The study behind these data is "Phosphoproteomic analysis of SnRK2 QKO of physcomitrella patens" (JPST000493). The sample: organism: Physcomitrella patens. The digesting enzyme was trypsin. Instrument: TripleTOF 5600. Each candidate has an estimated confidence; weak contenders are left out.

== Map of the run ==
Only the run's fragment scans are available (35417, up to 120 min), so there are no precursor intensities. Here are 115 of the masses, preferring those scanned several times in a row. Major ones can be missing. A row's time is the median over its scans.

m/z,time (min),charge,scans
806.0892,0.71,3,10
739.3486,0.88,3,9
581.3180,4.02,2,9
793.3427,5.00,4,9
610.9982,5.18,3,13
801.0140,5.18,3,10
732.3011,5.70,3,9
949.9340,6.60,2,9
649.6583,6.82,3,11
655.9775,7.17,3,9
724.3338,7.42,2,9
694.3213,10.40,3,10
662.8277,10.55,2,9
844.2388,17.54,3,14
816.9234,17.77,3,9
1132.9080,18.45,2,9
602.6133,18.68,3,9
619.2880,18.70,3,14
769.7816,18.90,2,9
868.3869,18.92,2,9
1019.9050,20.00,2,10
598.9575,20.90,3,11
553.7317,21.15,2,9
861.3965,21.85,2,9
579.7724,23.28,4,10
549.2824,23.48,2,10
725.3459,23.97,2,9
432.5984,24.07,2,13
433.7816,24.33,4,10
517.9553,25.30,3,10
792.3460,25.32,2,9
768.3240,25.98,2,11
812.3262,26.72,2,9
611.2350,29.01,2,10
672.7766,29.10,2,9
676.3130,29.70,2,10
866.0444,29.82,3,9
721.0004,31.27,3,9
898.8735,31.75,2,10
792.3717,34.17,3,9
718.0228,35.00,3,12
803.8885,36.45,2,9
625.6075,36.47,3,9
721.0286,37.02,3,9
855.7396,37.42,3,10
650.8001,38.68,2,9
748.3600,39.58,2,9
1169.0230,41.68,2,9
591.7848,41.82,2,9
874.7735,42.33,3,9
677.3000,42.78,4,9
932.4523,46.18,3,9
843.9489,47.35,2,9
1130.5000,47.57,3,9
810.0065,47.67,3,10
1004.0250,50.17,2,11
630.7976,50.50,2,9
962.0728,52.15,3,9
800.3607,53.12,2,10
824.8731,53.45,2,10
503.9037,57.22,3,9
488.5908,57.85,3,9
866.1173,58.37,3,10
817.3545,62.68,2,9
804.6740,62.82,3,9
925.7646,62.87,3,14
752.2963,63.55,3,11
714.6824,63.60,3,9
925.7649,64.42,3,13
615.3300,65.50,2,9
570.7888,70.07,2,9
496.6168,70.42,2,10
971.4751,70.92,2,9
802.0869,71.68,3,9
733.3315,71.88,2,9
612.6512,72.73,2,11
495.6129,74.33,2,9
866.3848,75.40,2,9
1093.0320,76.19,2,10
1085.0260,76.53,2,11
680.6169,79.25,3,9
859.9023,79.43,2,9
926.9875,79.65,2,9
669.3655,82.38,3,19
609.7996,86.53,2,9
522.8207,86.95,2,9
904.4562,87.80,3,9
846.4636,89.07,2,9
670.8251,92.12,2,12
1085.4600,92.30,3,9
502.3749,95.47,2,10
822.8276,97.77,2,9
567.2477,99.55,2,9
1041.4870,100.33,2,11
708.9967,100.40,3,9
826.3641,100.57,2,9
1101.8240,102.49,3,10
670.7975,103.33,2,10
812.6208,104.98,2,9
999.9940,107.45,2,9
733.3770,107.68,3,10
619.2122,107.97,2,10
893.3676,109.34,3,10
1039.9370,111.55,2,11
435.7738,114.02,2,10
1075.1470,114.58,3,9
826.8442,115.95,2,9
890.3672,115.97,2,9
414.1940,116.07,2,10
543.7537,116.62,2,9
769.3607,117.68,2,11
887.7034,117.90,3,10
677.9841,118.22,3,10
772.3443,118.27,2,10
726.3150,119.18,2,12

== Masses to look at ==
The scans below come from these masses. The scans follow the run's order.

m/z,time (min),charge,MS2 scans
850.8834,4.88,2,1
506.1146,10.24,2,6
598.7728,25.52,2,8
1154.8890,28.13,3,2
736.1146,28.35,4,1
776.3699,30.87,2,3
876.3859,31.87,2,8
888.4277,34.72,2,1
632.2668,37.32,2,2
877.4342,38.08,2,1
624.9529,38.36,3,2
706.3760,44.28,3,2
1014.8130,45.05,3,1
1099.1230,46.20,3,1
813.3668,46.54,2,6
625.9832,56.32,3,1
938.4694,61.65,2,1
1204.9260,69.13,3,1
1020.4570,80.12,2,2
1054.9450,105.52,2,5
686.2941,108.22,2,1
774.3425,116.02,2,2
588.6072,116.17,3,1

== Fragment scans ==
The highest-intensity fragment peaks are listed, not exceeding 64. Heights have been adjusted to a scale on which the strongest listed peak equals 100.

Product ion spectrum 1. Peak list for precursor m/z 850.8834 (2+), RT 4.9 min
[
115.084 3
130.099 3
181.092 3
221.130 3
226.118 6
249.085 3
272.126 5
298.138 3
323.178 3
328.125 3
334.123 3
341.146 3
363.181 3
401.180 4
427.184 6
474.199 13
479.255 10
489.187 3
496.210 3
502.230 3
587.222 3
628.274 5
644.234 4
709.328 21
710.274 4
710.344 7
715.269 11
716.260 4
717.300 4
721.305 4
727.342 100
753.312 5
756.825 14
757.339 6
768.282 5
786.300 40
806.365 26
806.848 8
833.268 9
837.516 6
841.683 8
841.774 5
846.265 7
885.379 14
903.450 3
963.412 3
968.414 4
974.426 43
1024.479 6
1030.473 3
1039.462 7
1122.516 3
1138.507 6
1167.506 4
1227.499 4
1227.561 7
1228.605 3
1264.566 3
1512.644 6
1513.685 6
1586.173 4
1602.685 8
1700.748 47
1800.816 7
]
Potential peptides:
- M[Oxidation]TPQPGVPAEEC[Carbamidomethyl]GAAVA | strong
Annotated peaks: 727.342 is b(7), 1700.748 is p, 974.426 is y(10), 709.328 is b(7)-H2O, 474.199 is b(4), 1227.561 is y(13), 1024.479 is b(10), 427.184 is int. PAEE, 1512.644 is b(15), 628.274 is b(6), 644.234 is int. PAEEC[Carbamidomethyl]G, 298.138 is int. PAE

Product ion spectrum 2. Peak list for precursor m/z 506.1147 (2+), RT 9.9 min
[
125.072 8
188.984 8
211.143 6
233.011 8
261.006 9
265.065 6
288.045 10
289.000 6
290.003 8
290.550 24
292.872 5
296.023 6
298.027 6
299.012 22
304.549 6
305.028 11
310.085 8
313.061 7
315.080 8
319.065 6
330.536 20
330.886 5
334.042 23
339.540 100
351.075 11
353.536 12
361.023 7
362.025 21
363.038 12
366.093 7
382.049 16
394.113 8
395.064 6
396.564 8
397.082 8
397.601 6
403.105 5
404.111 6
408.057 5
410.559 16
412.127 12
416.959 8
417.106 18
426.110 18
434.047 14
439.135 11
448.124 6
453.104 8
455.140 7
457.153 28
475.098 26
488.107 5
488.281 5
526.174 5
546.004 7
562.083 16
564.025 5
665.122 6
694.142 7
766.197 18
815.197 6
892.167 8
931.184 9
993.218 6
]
Potential peptides: no peptide assigned

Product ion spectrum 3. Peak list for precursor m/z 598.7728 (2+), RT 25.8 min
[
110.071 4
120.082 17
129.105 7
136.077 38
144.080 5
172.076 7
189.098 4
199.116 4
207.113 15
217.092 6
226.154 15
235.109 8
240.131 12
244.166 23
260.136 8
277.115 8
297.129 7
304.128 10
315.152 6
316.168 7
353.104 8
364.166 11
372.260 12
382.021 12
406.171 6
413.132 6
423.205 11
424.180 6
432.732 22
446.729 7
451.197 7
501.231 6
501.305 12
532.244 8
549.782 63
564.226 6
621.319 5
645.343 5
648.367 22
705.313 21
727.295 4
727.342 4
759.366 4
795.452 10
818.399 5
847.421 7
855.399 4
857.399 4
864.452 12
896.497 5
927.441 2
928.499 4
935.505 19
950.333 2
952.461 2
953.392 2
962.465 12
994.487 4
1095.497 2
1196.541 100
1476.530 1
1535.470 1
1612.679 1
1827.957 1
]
Potential peptides:
- YAS[Phospho]FFEKPK | very strong
Annotated peaks: 1196.541 is p, 549.782 is p-H3PO4++, 136.077 is Y immonium, 244.166 is y(2), 432.732 is y(7)-H3PO4++, 648.367 is y(5), 935.505 is y(8)-H3PO4, 120.082 is F immonium, 207.113 is a(2), 226.154 is y(2)-H2O, 372.260 is y(3), 501.305 is y(4), 864.452 is y(7)-H3PO4, 795.452 is y(6), 304.128 is b(3)-H3PO4, 235.109 is b(2), 451.197 is b(4)-H3PO4, 727.295 is b(6)-H3PO4, 855.399 is b(7)-H3PO4, 952.461 is b(8)-H3PO4, 953.392 is b(7)

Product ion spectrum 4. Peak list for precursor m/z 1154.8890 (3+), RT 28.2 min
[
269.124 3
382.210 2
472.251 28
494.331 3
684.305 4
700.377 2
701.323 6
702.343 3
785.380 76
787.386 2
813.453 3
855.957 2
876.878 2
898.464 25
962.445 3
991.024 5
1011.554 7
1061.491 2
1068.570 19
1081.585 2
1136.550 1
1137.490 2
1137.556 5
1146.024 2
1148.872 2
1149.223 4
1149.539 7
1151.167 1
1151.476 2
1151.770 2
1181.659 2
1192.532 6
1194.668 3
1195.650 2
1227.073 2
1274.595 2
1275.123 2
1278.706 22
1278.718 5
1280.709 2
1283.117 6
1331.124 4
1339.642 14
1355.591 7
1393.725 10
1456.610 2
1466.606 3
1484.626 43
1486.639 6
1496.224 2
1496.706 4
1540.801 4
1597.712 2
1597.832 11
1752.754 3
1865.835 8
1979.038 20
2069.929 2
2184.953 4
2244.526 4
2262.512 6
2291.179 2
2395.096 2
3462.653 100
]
Potential peptides:
- SQDFNTLRDDYEPGNLGFDPLGLLPTDPAER | strong
Annotated peaks: 3462.653 is p, 785.380 is y(7), 1484.626 is b(12), 472.251 is y(4), 898.464 is y(8), 1278.706 is y(12), 1979.038 is y(19), 1068.570 is y(10), 1339.642 is b(24)++, 1597.832 is y(15), 1393.725 is y(13), 1865.835 is b(16), 1355.591 is b(11), 1011.554 is y(9), 1283.117 is b(23)++, 1192.532 is b(10), 2184.953 is b(19), 1149.223 is p-NH3+++, 1331.124 is b(24)-NH3++, 1540.801 is y(14), 494.331 is int. PLGLL, 1466.606 is b(12)-H2O, 269.124 is int. PGN, 1752.754 is b(15), 1274.595 is b(23)-NH3++, 1496.224 is b(27)++, 2395.096 is b(21), 1148.872 is p-H2O+++, 382.210 is int. PGNL, 2069.929 is b(18), 876.878 is b(15)++, 855.957 is y(16)++, 1181.659 is y(11)

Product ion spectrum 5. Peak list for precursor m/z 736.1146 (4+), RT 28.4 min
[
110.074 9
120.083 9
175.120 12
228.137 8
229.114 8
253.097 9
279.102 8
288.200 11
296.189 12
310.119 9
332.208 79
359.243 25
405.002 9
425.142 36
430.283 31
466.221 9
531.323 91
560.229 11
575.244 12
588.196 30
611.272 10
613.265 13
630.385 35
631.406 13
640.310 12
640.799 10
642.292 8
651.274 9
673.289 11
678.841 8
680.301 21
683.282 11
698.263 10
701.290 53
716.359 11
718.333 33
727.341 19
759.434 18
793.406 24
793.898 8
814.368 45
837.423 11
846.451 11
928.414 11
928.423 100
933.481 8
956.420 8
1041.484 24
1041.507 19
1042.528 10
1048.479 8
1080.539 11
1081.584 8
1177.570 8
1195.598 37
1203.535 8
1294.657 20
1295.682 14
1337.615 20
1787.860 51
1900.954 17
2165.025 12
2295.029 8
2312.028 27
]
Potential peptides:
- DGHDYLINLIDSPGHVDFSSEVTAALR | very strong
Annotated peaks: 531.323 is y(5), 701.290 is b(6), 1787.860 is y(17), 814.368 is b(7), 1195.598 is y(11), 425.142 is b(4), 630.385 is y(6), 718.333 is b(13)-H2O++, 430.283 is y(4), 588.196 is b(5), 2312.028 is b(21), 359.243 is y(3), 793.406 is y(15)++, 1294.657 is y(12), 1041.507 is b(9), 727.341 is b(13)++, 759.434 is y(7), 1900.954 is y(18), 175.120 is y(1), 2165.025 is b(20)-H2O, 846.451 is y(8), 673.289 is a(6), 683.282 is b(6)-H2O, 928.414 is b(8), 288.200 is y(2), 716.359 is y(13)++, 110.074 is H immonium, 120.083 is F immonium, 310.119 is b(3), 1048.479 is b(19)++, 1177.570 is y(11)-H2O, 2295.029 is b(21)-NH3

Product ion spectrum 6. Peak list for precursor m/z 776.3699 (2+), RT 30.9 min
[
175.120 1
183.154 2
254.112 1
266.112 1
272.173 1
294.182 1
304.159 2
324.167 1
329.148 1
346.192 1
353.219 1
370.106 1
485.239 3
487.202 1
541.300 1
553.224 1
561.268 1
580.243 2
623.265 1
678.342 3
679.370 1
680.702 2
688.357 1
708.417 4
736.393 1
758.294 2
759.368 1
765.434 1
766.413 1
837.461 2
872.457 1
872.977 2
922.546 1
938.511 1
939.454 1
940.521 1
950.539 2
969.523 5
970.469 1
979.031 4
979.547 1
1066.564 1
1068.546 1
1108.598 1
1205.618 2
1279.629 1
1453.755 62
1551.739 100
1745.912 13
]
Potential peptides:
- SGPSRPLAAIMS[Phospho]ER | strong
Annotated peaks: 1551.739 is p, 969.523 is y(9)-H3PO4, 485.239 is b(5), 837.461 is b(9), 304.159 is y(2), 950.539 is b(10), 766.413 is b(8), 175.120 is y(1), 759.368 is y(7)-H3PO4, 1279.629 is b(13)-H3PO4, 329.148 is b(4), 872.457 is y(8)-H3PO4, 688.357 is y(6)-H3PO4, 922.546 is a(10), 541.300 is b(11)++

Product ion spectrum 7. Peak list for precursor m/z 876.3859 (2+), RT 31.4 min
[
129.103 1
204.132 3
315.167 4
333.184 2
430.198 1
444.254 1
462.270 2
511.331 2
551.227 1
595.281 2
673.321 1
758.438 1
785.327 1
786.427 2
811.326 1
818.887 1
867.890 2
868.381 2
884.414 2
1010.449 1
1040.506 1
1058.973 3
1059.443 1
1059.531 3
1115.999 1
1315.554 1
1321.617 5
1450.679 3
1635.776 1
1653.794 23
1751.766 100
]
Potential peptides:
- RLS[Phospho]NGYLGSEFDEGK | strong
Annotated peaks: 1751.766 is p, 1321.617 is b(12)-H3PO4, 315.167 is y(3)-H2O, 204.132 is y(2), 1059.531 is b(10)-H3PO4, 1450.679 is b(13)-H3PO4, 884.414 is b(7), 595.281 is y(5), 868.381 is y(8), 786.427 is b(7)-H3PO4, 1315.554 is y(12), 129.103 is y(1)-H2O, 430.198 is y(4)-H2O, 551.227 is b(4), 1010.449 is b(9)-H2O

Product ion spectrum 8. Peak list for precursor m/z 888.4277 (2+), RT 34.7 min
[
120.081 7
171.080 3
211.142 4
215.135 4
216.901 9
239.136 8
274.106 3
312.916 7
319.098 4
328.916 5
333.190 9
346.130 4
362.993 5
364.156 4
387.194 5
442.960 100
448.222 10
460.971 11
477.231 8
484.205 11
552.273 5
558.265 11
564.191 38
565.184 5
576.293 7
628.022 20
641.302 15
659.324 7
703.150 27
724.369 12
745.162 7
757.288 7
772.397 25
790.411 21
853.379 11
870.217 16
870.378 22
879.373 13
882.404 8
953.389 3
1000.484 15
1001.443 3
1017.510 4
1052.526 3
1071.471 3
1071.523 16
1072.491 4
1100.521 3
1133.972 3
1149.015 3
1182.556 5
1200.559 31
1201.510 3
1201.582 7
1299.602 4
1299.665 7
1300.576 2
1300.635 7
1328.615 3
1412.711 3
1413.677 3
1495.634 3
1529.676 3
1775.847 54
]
Potential peptides:
- FSELVEAFEYLDTGR | very strong
Annotated peaks: 1775.847 is p, 1200.559 is y(10), 1071.523 is y(9), 641.302 is y(11)-H2O++, 1000.484 is y(8), 724.369 is y(6), 448.222 is y(4), 333.190 is y(3), 477.231 is b(4), 576.293 is b(5), 120.081 is F immonium, 1182.556 is y(10)-H2O, 364.156 is b(3), 1299.602 is y(11), 274.106 is int. DTG, 1328.615 is b(11), 1412.711 is y(12)

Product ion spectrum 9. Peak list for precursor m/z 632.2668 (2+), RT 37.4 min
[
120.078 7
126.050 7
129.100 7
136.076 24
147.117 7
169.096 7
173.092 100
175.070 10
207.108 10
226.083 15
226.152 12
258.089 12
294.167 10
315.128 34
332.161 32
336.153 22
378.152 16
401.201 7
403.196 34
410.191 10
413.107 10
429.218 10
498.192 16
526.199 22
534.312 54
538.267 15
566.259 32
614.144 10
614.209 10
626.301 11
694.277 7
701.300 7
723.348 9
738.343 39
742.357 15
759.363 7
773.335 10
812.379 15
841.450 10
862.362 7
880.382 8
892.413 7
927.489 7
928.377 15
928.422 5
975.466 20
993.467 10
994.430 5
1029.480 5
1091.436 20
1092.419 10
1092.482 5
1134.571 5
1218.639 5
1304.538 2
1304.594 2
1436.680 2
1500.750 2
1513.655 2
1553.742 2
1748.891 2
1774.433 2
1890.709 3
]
Potential peptides:
- SSS[Phospho]AIPAYAYPG | strong
- S[Phospho]SSAIPAYAYPG | very weak
These differ only in where the modification sits.
Annotated peaks (top candidate): 173.092 is y(2), 738.343 is y(7), 315.128 is b(4)-H3PO4, 403.196 is int. PAYA, 566.259 is int. PAYAY, 332.161 is int. PAY, 136.076 is Y immonium, 336.153 is y(3), 1091.436 is b(10), 928.377 is b(9), 993.467 is b(10)-H3PO4, 175.070 is b(2), 413.107 is b(4), 694.277 is b(7), 759.363 is b(8)-H3PO4

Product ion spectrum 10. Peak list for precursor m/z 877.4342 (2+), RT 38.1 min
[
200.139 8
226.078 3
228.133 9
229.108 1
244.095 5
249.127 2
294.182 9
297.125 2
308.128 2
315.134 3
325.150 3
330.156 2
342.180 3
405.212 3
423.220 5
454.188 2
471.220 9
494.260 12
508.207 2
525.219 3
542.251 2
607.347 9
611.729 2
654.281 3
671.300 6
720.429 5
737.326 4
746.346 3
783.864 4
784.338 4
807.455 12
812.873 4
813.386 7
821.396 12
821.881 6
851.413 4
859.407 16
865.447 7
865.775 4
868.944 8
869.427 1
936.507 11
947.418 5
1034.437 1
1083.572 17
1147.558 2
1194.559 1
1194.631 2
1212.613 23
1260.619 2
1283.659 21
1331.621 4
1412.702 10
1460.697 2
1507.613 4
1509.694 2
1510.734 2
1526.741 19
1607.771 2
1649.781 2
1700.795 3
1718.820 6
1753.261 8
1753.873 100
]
Potential peptides:
- NLNEAEFESLLAEFK | very strong
Annotated peaks: 1753.873 is p, 1212.613 is y(10), 1283.659 is y(11), 1526.741 is y(13), 1083.572 is y(9), 494.260 is y(4), 807.455 is y(7), 936.507 is y(8), 1412.702 is y(12), 471.220 is b(4), 228.133 is b(2), 294.182 is y(2), 607.347 is y(5), 200.139 is a(2), 671.300 is b(6), 244.095 is int. NE, 720.429 is y(6), 423.220 is y(3), 947.418 is b(8), 325.150 is b(3)-NH3, 342.180 is b(3), 405.212 is y(3)-H2O, 654.281 is b(6)-NH3, 542.251 is b(5), 1509.694 is y(13)-NH3, 1460.697 is b(13), 1607.771 is b(14), 454.188 is b(4)-NH3, 1260.619 is b(11), 1034.437 is b(9)

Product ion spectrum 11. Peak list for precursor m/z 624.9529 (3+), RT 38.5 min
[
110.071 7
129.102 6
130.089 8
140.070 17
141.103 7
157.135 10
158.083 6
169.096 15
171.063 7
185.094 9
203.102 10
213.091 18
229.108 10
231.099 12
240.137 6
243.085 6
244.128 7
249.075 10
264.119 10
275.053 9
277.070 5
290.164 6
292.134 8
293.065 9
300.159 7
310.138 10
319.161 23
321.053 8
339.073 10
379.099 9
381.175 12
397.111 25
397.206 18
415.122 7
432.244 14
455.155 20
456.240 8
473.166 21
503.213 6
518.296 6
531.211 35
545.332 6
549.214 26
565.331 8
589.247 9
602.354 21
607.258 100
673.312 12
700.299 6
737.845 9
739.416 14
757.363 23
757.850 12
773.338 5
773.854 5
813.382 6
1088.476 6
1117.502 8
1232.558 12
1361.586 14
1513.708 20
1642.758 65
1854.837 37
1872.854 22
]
Potential peptides:
- ETPAIDVC[Glutathione]HGLLGDK | strong
Annotated peaks: 1642.758 is y(13), 319.161 is y(3), 1872.854 is p, 602.354 is y(6), 213.091 is b(2)-H2O, 739.416 is y(7), 432.244 is y(4), 1361.586 is y(10), 231.099 is b(2), 381.175 is b(4)-H2O, 310.138 is b(3)-H2O, 203.102 is a(2), 737.845 is y(11)++, 110.071 is H immonium, 244.128 is y(2)-H2O, 300.159 is a(3), 545.332 is y(5), 813.382 is y(13)-NH3++, 129.102 is y(1)-H2O

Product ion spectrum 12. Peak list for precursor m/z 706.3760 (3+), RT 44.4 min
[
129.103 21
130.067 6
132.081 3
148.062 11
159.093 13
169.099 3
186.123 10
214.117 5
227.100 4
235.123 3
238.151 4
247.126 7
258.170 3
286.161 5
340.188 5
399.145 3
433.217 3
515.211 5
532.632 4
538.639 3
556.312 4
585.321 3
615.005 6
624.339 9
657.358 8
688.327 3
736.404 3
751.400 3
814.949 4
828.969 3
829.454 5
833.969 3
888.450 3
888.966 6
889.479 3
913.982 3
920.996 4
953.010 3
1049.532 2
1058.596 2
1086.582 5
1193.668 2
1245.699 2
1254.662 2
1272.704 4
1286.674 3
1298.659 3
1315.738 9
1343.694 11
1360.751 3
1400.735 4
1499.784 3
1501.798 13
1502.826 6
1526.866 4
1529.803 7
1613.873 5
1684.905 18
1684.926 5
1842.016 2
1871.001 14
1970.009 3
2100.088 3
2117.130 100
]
Potential peptides:
- NVKPELLENRPHVSAWVE | moderate
Annotated peaks: 1684.905 is b(15), 1871.001 is b(16), 159.093 is W immonium, 148.062 is y(1), 186.123 is a(2), 247.126 is y(2), 340.188 is int. PEL, 214.117 is b(2), 1613.873 is b(14), 1272.704 is b(11)-H2O, 1526.866 is b(13), 833.969 is b(15)-H2O++, 888.450 is y(15)++, 1193.668 is b(10)

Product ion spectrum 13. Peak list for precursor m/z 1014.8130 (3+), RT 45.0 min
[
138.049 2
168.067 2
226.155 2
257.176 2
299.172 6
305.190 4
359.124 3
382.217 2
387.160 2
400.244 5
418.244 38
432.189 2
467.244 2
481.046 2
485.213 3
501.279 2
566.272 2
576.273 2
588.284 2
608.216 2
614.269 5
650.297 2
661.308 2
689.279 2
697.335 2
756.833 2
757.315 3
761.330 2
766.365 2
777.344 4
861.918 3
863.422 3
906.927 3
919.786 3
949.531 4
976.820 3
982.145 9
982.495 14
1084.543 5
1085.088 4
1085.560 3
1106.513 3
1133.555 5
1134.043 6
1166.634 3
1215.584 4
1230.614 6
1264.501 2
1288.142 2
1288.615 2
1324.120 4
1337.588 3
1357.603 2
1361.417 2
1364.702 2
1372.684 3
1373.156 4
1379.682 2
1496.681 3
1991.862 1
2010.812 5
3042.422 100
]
Potential peptides:
- GLQADEYPSLRPS[Phospho]GSGKLENGEC[Carbamidomethyl]LVSAK | very weak
- GLQADEYPSLRPSGS[Phospho]GKLENGEC[Carbamidomethyl]LVSAK | very weak
- GLQADEYPS[Phospho]LRPSGSGKLENGEC[Carbamidomethyl]LVSAK | very weak
These differ only in where the modification sits.
Annotated peaks (top candidate): 3042.422 is p, 982.145 is p-H3PO4+++, 299.172 is b(3), 1230.614 is b(11), 614.269 is b(6), 1084.543 is y(21)-H3PO4++, 1133.555 is y(21)++, 777.344 is b(7), 906.927 is y(17)++, 863.422 is y(8), 1106.513 is y(10), 1288.142 is y(24)-H3PO4++, 766.365 is y(15)-NH3++

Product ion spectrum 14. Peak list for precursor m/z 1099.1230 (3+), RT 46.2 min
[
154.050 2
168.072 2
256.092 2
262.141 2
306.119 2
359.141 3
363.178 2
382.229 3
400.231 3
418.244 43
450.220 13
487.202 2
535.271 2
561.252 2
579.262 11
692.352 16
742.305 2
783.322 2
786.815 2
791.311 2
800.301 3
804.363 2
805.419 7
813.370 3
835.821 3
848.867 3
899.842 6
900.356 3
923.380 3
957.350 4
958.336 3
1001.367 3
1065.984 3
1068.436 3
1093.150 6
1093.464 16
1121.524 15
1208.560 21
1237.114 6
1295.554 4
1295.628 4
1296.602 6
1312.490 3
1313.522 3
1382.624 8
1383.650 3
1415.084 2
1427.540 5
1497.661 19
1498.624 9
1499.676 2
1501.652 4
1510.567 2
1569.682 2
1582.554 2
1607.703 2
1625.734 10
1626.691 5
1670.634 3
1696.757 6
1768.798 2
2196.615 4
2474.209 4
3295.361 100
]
Potential peptides:
- SM[Oxidation]QSTKY[Phospho]DGAFDTAAGADSSSSNDILESTDK | moderate
- S[Phospho]M[Oxidation]QSTKYDGAFDTAAGADSSSSNDILESTDK | very weak
- SM[Oxidation]QS[Phospho]TKYDGAFDTAAGADSSSSNDILESTDK | very weak
These differ only in where the modification sits.
Annotated peaks (top candidate): 3295.361 is p, 1208.560 is y(11), 1497.661 is y(14), 1093.464 is p-NH3+++, 692.352 is y(6), 1121.524 is y(10), 450.220 is y(4), 579.262 is y(5), 1625.734 is y(16), 1382.624 is y(13), 805.419 is y(7), 1696.757 is y(17), 899.842 is b(17)++, 1427.540 is b(12), 957.350 is b(18)++, 813.370 is y(16)++, 835.821 is b(15)++, 848.867 is y(17)++, 1065.984 is y(21)++, 1312.490 is b(11), 1670.634 is b(15), 800.301 is b(14)++, 262.141 is y(2), 561.252 is y(5)-H2O, 791.311 is b(14)-H2O++, 804.363 is y(16)-H2O++, 1415.084 is b(27)-NH3++, 1510.567 is b(13)-H2O, 1607.703 is y(16)-H2O, 1582.554 is b(14)-NH3

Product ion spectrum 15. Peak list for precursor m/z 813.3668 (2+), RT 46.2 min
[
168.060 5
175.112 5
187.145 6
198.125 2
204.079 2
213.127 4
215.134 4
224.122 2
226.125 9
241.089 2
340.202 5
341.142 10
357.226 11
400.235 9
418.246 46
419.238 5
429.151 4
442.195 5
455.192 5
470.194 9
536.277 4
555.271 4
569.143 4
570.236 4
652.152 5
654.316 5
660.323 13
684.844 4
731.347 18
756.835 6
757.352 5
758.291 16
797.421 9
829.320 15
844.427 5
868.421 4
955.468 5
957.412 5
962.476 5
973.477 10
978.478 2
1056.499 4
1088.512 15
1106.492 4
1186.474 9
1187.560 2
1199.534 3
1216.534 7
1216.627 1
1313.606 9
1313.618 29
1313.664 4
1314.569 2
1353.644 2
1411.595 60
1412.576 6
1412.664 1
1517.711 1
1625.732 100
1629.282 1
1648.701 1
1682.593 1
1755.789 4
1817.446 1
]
Potential peptides:
- ITPQDEIAGMDVT[Phospho]R | very strong
Annotated peaks: 1625.732 is p, 1411.595 is y(12), 1313.618 is y(12)-H3PO4, 731.347 is y(7)-H3PO4, 758.291 is y(6), 1088.512 is y(10)-H3PO4, 829.320 is y(7), 660.323 is y(6)-H3PO4, 357.226 is y(3)-H3PO4, 973.477 is y(9)-H3PO4, 341.142 is int. PQD, 1186.474 is y(10), 187.145 is a(2), 756.835 is y(13)++, 844.427 is y(8)-H3PO4, 442.195 is int. TPQD, 1056.499 is b(10), 555.271 is b(5), 570.236 is y(4), 1353.644 is b(13)-H3PO4

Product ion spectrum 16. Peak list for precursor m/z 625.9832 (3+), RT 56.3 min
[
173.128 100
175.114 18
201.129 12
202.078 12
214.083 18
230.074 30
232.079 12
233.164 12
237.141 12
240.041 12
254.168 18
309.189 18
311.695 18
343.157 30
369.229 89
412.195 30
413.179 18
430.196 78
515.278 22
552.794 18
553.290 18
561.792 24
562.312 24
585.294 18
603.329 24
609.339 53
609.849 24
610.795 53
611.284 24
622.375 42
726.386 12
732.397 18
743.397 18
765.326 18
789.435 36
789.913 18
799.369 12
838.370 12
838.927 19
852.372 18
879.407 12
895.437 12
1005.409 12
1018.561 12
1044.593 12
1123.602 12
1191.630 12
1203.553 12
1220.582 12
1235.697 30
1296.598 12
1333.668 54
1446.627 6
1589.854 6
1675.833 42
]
Potential peptides:
- SLNDIISSGLSS[Phospho]PRPPR | strong
Annotated peaks: 173.128 is a(2), 369.229 is y(3), 430.196 is b(4), 1333.668 is y(12), 610.795 is y(11)++, 1675.833 is y(15), 622.375 is y(5), 789.435 is y(15)-H3PO4++, 1235.697 is y(12)-H3PO4, 311.695 is y(5)++, 732.397 is y(14)-H3PO4++, 743.397 is b(7), 1203.553 is y(11)-NH3, 1220.582 is y(11)

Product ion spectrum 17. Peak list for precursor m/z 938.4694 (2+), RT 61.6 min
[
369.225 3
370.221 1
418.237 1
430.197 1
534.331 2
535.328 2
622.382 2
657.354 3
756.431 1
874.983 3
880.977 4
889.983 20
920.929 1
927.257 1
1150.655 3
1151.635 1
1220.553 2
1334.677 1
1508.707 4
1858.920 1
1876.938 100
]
Potential peptides:
- SLNDIISSGLSS[Phospho]PRPPR | very weak
- SLNDIISSGLS[Phospho]SPRPPR | very weak
- SINDIISSGLS[Phospho]SPRPPR | very weak
- SLNDIIS[Phospho]SGLSSPRPPR | very weak
Annotated peaks (top candidate): 369.225 is y(3), 622.382 is y(5), 430.197 is b(4)

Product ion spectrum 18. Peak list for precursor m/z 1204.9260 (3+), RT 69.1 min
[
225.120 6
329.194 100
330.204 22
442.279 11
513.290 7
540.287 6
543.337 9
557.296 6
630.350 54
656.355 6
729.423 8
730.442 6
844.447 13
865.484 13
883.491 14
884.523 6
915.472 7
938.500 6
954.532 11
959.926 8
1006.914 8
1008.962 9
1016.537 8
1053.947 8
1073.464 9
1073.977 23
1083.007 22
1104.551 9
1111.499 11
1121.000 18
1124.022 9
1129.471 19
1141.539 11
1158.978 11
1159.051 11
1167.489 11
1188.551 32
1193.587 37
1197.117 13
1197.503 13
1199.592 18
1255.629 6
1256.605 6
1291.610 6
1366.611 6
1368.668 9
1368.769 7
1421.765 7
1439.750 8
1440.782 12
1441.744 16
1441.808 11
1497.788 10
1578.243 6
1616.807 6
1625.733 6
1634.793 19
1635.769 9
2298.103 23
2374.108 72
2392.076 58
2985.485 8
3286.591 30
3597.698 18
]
Potential peptides:
- ELQSVVNLATEALAGTGM[Oxidation]ELSDYTSTADVSTLPGR | strong
Annotated peaks: 329.194 is y(3), 2392.076 is b(23)-NH3, 630.350 is y(6), 883.491 is b(8), 844.447 is y(8), 865.484 is b(8)-H2O, 442.279 is y(4), 954.532 is b(9), 729.423 is y(7), 1016.537 is y(10), 1439.750 is b(14), 915.472 is y(9), 1421.765 is b(14)-H2O, 225.120 is b(2)-H2O, 557.296 is b(5), 656.355 is b(6), 1255.629 is b(12)

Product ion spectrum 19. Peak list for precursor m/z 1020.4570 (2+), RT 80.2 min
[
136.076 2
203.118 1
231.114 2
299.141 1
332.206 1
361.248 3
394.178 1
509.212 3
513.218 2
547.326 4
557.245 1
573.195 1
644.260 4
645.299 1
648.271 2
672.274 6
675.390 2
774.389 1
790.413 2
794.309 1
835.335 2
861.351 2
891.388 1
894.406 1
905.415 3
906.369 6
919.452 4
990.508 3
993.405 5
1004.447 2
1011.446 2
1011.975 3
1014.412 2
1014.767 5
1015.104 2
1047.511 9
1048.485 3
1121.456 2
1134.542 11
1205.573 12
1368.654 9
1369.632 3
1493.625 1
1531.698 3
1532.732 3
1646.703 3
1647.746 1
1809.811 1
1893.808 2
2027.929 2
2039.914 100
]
Potential peptides:
- MVYDYYASGAEDQWTLK | very strong
Annotated peaks: 2039.914 is p, 1205.573 is y(11), 1134.542 is y(10), 1047.511 is y(9), 1368.654 is y(12), 672.274 is b(5), 906.369 is b(7), 993.405 is b(8), 919.452 is y(7), 547.326 is y(4), 905.415 is y(15)++, 509.212 is b(4), 1531.698 is y(13), 990.508 is y(8), 361.248 is y(3), 1646.703 is y(14), 1011.446 is p-H2O++, 136.076 is Y immonium, 835.335 is b(6), 231.114 is b(2), 790.413 is y(6), 675.390 is y(5), 1121.456 is b(10), 1893.808 is b(16), 394.178 is b(3), 1809.811 is y(15), 203.118 is a(2)

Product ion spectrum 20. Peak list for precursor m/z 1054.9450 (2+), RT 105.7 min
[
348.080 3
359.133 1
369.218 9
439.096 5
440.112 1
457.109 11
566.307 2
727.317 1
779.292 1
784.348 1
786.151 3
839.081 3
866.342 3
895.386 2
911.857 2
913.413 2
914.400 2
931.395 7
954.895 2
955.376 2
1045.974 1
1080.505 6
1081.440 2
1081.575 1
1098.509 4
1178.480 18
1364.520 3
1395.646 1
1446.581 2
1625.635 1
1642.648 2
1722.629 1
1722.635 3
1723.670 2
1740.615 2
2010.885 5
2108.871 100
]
Potential peptides:
- SLSVGGDEGEPSQSDQS[Phospho]PPR | strong
Annotated peaks: 2108.871 is p, 1178.480 is y(10), 369.218 is y(3), 931.395 is b(10), 1080.505 is y(10)-H3PO4, 866.342 is y(7), 1722.635 is y(16), 954.895 is y(18)++, 566.307 is y(5)-H3PO4, 1081.440 is y(9), 784.348 is b(9)-H2O, 727.317 is b(8)-H2O

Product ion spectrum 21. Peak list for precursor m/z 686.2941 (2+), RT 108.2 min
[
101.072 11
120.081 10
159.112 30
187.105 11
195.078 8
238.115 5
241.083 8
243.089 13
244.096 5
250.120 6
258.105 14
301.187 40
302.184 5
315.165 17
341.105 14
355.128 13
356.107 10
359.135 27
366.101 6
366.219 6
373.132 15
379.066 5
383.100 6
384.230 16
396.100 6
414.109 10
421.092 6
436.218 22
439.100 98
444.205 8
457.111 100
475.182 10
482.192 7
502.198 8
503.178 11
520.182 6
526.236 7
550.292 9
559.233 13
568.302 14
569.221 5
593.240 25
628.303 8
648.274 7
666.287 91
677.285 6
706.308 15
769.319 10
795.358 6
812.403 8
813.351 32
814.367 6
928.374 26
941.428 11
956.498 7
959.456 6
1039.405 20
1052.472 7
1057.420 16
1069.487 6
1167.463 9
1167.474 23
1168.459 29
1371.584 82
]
Potential peptides:
- SVQEDFPST[Phospho]PGK | strong
- SVQEDFPS[Phospho]TPGK | very weak
These differ only in where the modification sits.
Annotated peaks (top candidate): 666.287 is y(6), 1371.584 is p, 301.187 is y(3), 813.351 is y(7), 159.112 is a(2), 1168.459 is b(10), 928.374 is y(8), 593.240 is y(10)++, 1167.474 is y(10)-H2O, 1039.405 is y(9)-H2O, 315.165 is b(3), 1057.420 is y(9), 706.308 is b(6), 373.132 is int. QED, 258.105 is int. QE, 568.302 is y(6)-H3PO4, 559.233 is b(5), 187.105 is b(2), 101.072 is Q immonium, 120.081 is F immonium, 444.205 is b(4), 482.192 is y(4), 648.274 is y(6)-H2O, 677.285 is p-H2O++, 366.101 is int. PST[Phospho], 959.456 is y(9)-H3PO4, 569.221 is y(5)

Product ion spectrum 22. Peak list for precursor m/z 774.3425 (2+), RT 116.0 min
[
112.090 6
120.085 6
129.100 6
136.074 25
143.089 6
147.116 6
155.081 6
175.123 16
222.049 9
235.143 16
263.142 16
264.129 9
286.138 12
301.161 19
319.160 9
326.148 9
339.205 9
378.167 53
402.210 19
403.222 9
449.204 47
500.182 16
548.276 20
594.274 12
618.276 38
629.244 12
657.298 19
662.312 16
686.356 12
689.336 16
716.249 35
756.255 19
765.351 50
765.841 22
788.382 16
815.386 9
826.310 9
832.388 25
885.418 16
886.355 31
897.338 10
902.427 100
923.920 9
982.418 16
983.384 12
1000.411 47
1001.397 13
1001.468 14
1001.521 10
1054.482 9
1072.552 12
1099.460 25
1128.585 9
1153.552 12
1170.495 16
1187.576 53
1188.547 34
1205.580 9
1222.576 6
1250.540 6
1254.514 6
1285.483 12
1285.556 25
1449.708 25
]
Potential peptides:
- YVDAVNGISETGS[Phospho]R | strong
- YVDAVNGISET[Phospho]GSR | very weak
These differ only in where the modification sits.
Annotated peaks (top candidate): 902.427 is b(9)-NH3, 1187.576 is y(12)-H3PO4, 378.167 is b(3), 1000.411 is y(9), 449.204 is b(4), 618.276 is y(6)-H3PO4, 716.249 is y(6), 1188.547 is b(12)-H2O, 886.355 is y(8), 1099.460 is y(10), 1285.556 is y(12), 136.074 is Y immonium, 765.841 is p-NH3++, 548.276 is b(5), 301.161 is y(3)-H3PO4, 402.210 is y(4)-H3PO4, 263.142 is b(2), 235.143 is a(2), 662.312 is b(6), 500.182 is y(4), 788.382 is y(8)-H3PO4, 982.418 is y(9)-H2O, 1170.495 is y(11), 286.138 is int. VDA, 983.384 is y(9)-NH3, 1072.552 is y(11)-H3PO4, 1001.521 is y(10)-H3PO4, 815.386 is b(8)-NH3

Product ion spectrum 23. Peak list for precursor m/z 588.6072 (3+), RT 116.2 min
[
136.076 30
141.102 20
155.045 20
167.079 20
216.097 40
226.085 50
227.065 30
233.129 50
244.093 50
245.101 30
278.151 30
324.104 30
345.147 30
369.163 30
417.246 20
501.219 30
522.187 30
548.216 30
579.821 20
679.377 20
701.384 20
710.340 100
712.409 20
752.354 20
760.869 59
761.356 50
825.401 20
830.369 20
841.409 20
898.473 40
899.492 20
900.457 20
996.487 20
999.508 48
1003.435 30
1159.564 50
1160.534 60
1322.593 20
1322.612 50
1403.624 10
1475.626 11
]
Potential peptides:
- NETPYC[Carbamidomethyl]TGSSHLLER | very strong
Annotated peaks: 710.340 is y(12)++, 760.869 is y(13)++, 244.093 is b(2), 1159.564 is y(10), 226.085 is b(2)-H2O, 1322.612 is y(11), 999.508 is y(9), 216.097 is a(2), 898.473 is y(8), 136.076 is Y immonium, 227.065 is b(2)-NH3, 324.104 is int. YC[Carbamidomethyl], 345.147 is b(3), 417.246 is y(3), 752.354 is y(13)-NH3++

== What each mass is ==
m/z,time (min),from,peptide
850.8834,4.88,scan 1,M[Oxidation]TPQPGVPAEEC[Carbamidomethyl]GAAVA
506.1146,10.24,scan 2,no label
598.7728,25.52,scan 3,YAS[Phospho]FFEKPK
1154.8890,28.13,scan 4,SQDFNTLRDDYEPGNLGFDPLGLLPTDPAER
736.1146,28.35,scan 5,DGHDYLINLIDSPGHVDFSSEVTAALR
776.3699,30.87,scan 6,SGPSRPLAAIMS[Phospho]ER
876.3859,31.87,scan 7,RLS[Phospho]NGYLGSEFDEGK
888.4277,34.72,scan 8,FSELVEAFEYLDTGR
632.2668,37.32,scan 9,SSS[Phospho]AIPAYAYPG (site uncertain)
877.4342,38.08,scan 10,NLNEAEFESLLAEFK
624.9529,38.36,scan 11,ETPAIDVC[Glutathione]HGLLGDK
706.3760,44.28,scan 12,NVKPELLENRPHVSAWVE (uncertain)
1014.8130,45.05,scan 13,GLQADEYPSLRPS[Phospho]GSGKLENGEC[Carbamidomethyl]LVSAK (site uncertain)
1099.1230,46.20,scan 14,SM[Oxidation]QSTKY[Phospho]DGAFDTAAGADSSSSNDILESTDK (site uncertain)
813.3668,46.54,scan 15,ITPQDEIAGMDVT[Phospho]R
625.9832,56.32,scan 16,SLNDIISSGLSS[Phospho]PRPPR
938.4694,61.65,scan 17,SLNDIISSGLSS[Phospho]PRPPR (only a guess)
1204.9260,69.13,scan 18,ELQSVVNLATEALAGTGM[Oxidation]ELSDYTSTADVSTLPGR
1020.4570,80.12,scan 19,MVYDYYASGAEDQWTLK
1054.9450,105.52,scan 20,SLSVGGDEGEPSQSDQS[Phospho]PPR
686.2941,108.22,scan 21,SVQEDFPST[Phospho]PGK (site uncertain)
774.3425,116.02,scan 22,YVDAVNGISETGS[Phospho]R (site uncertain)
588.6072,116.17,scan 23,NETPYC[Carbamidomethyl]TGSSHLLER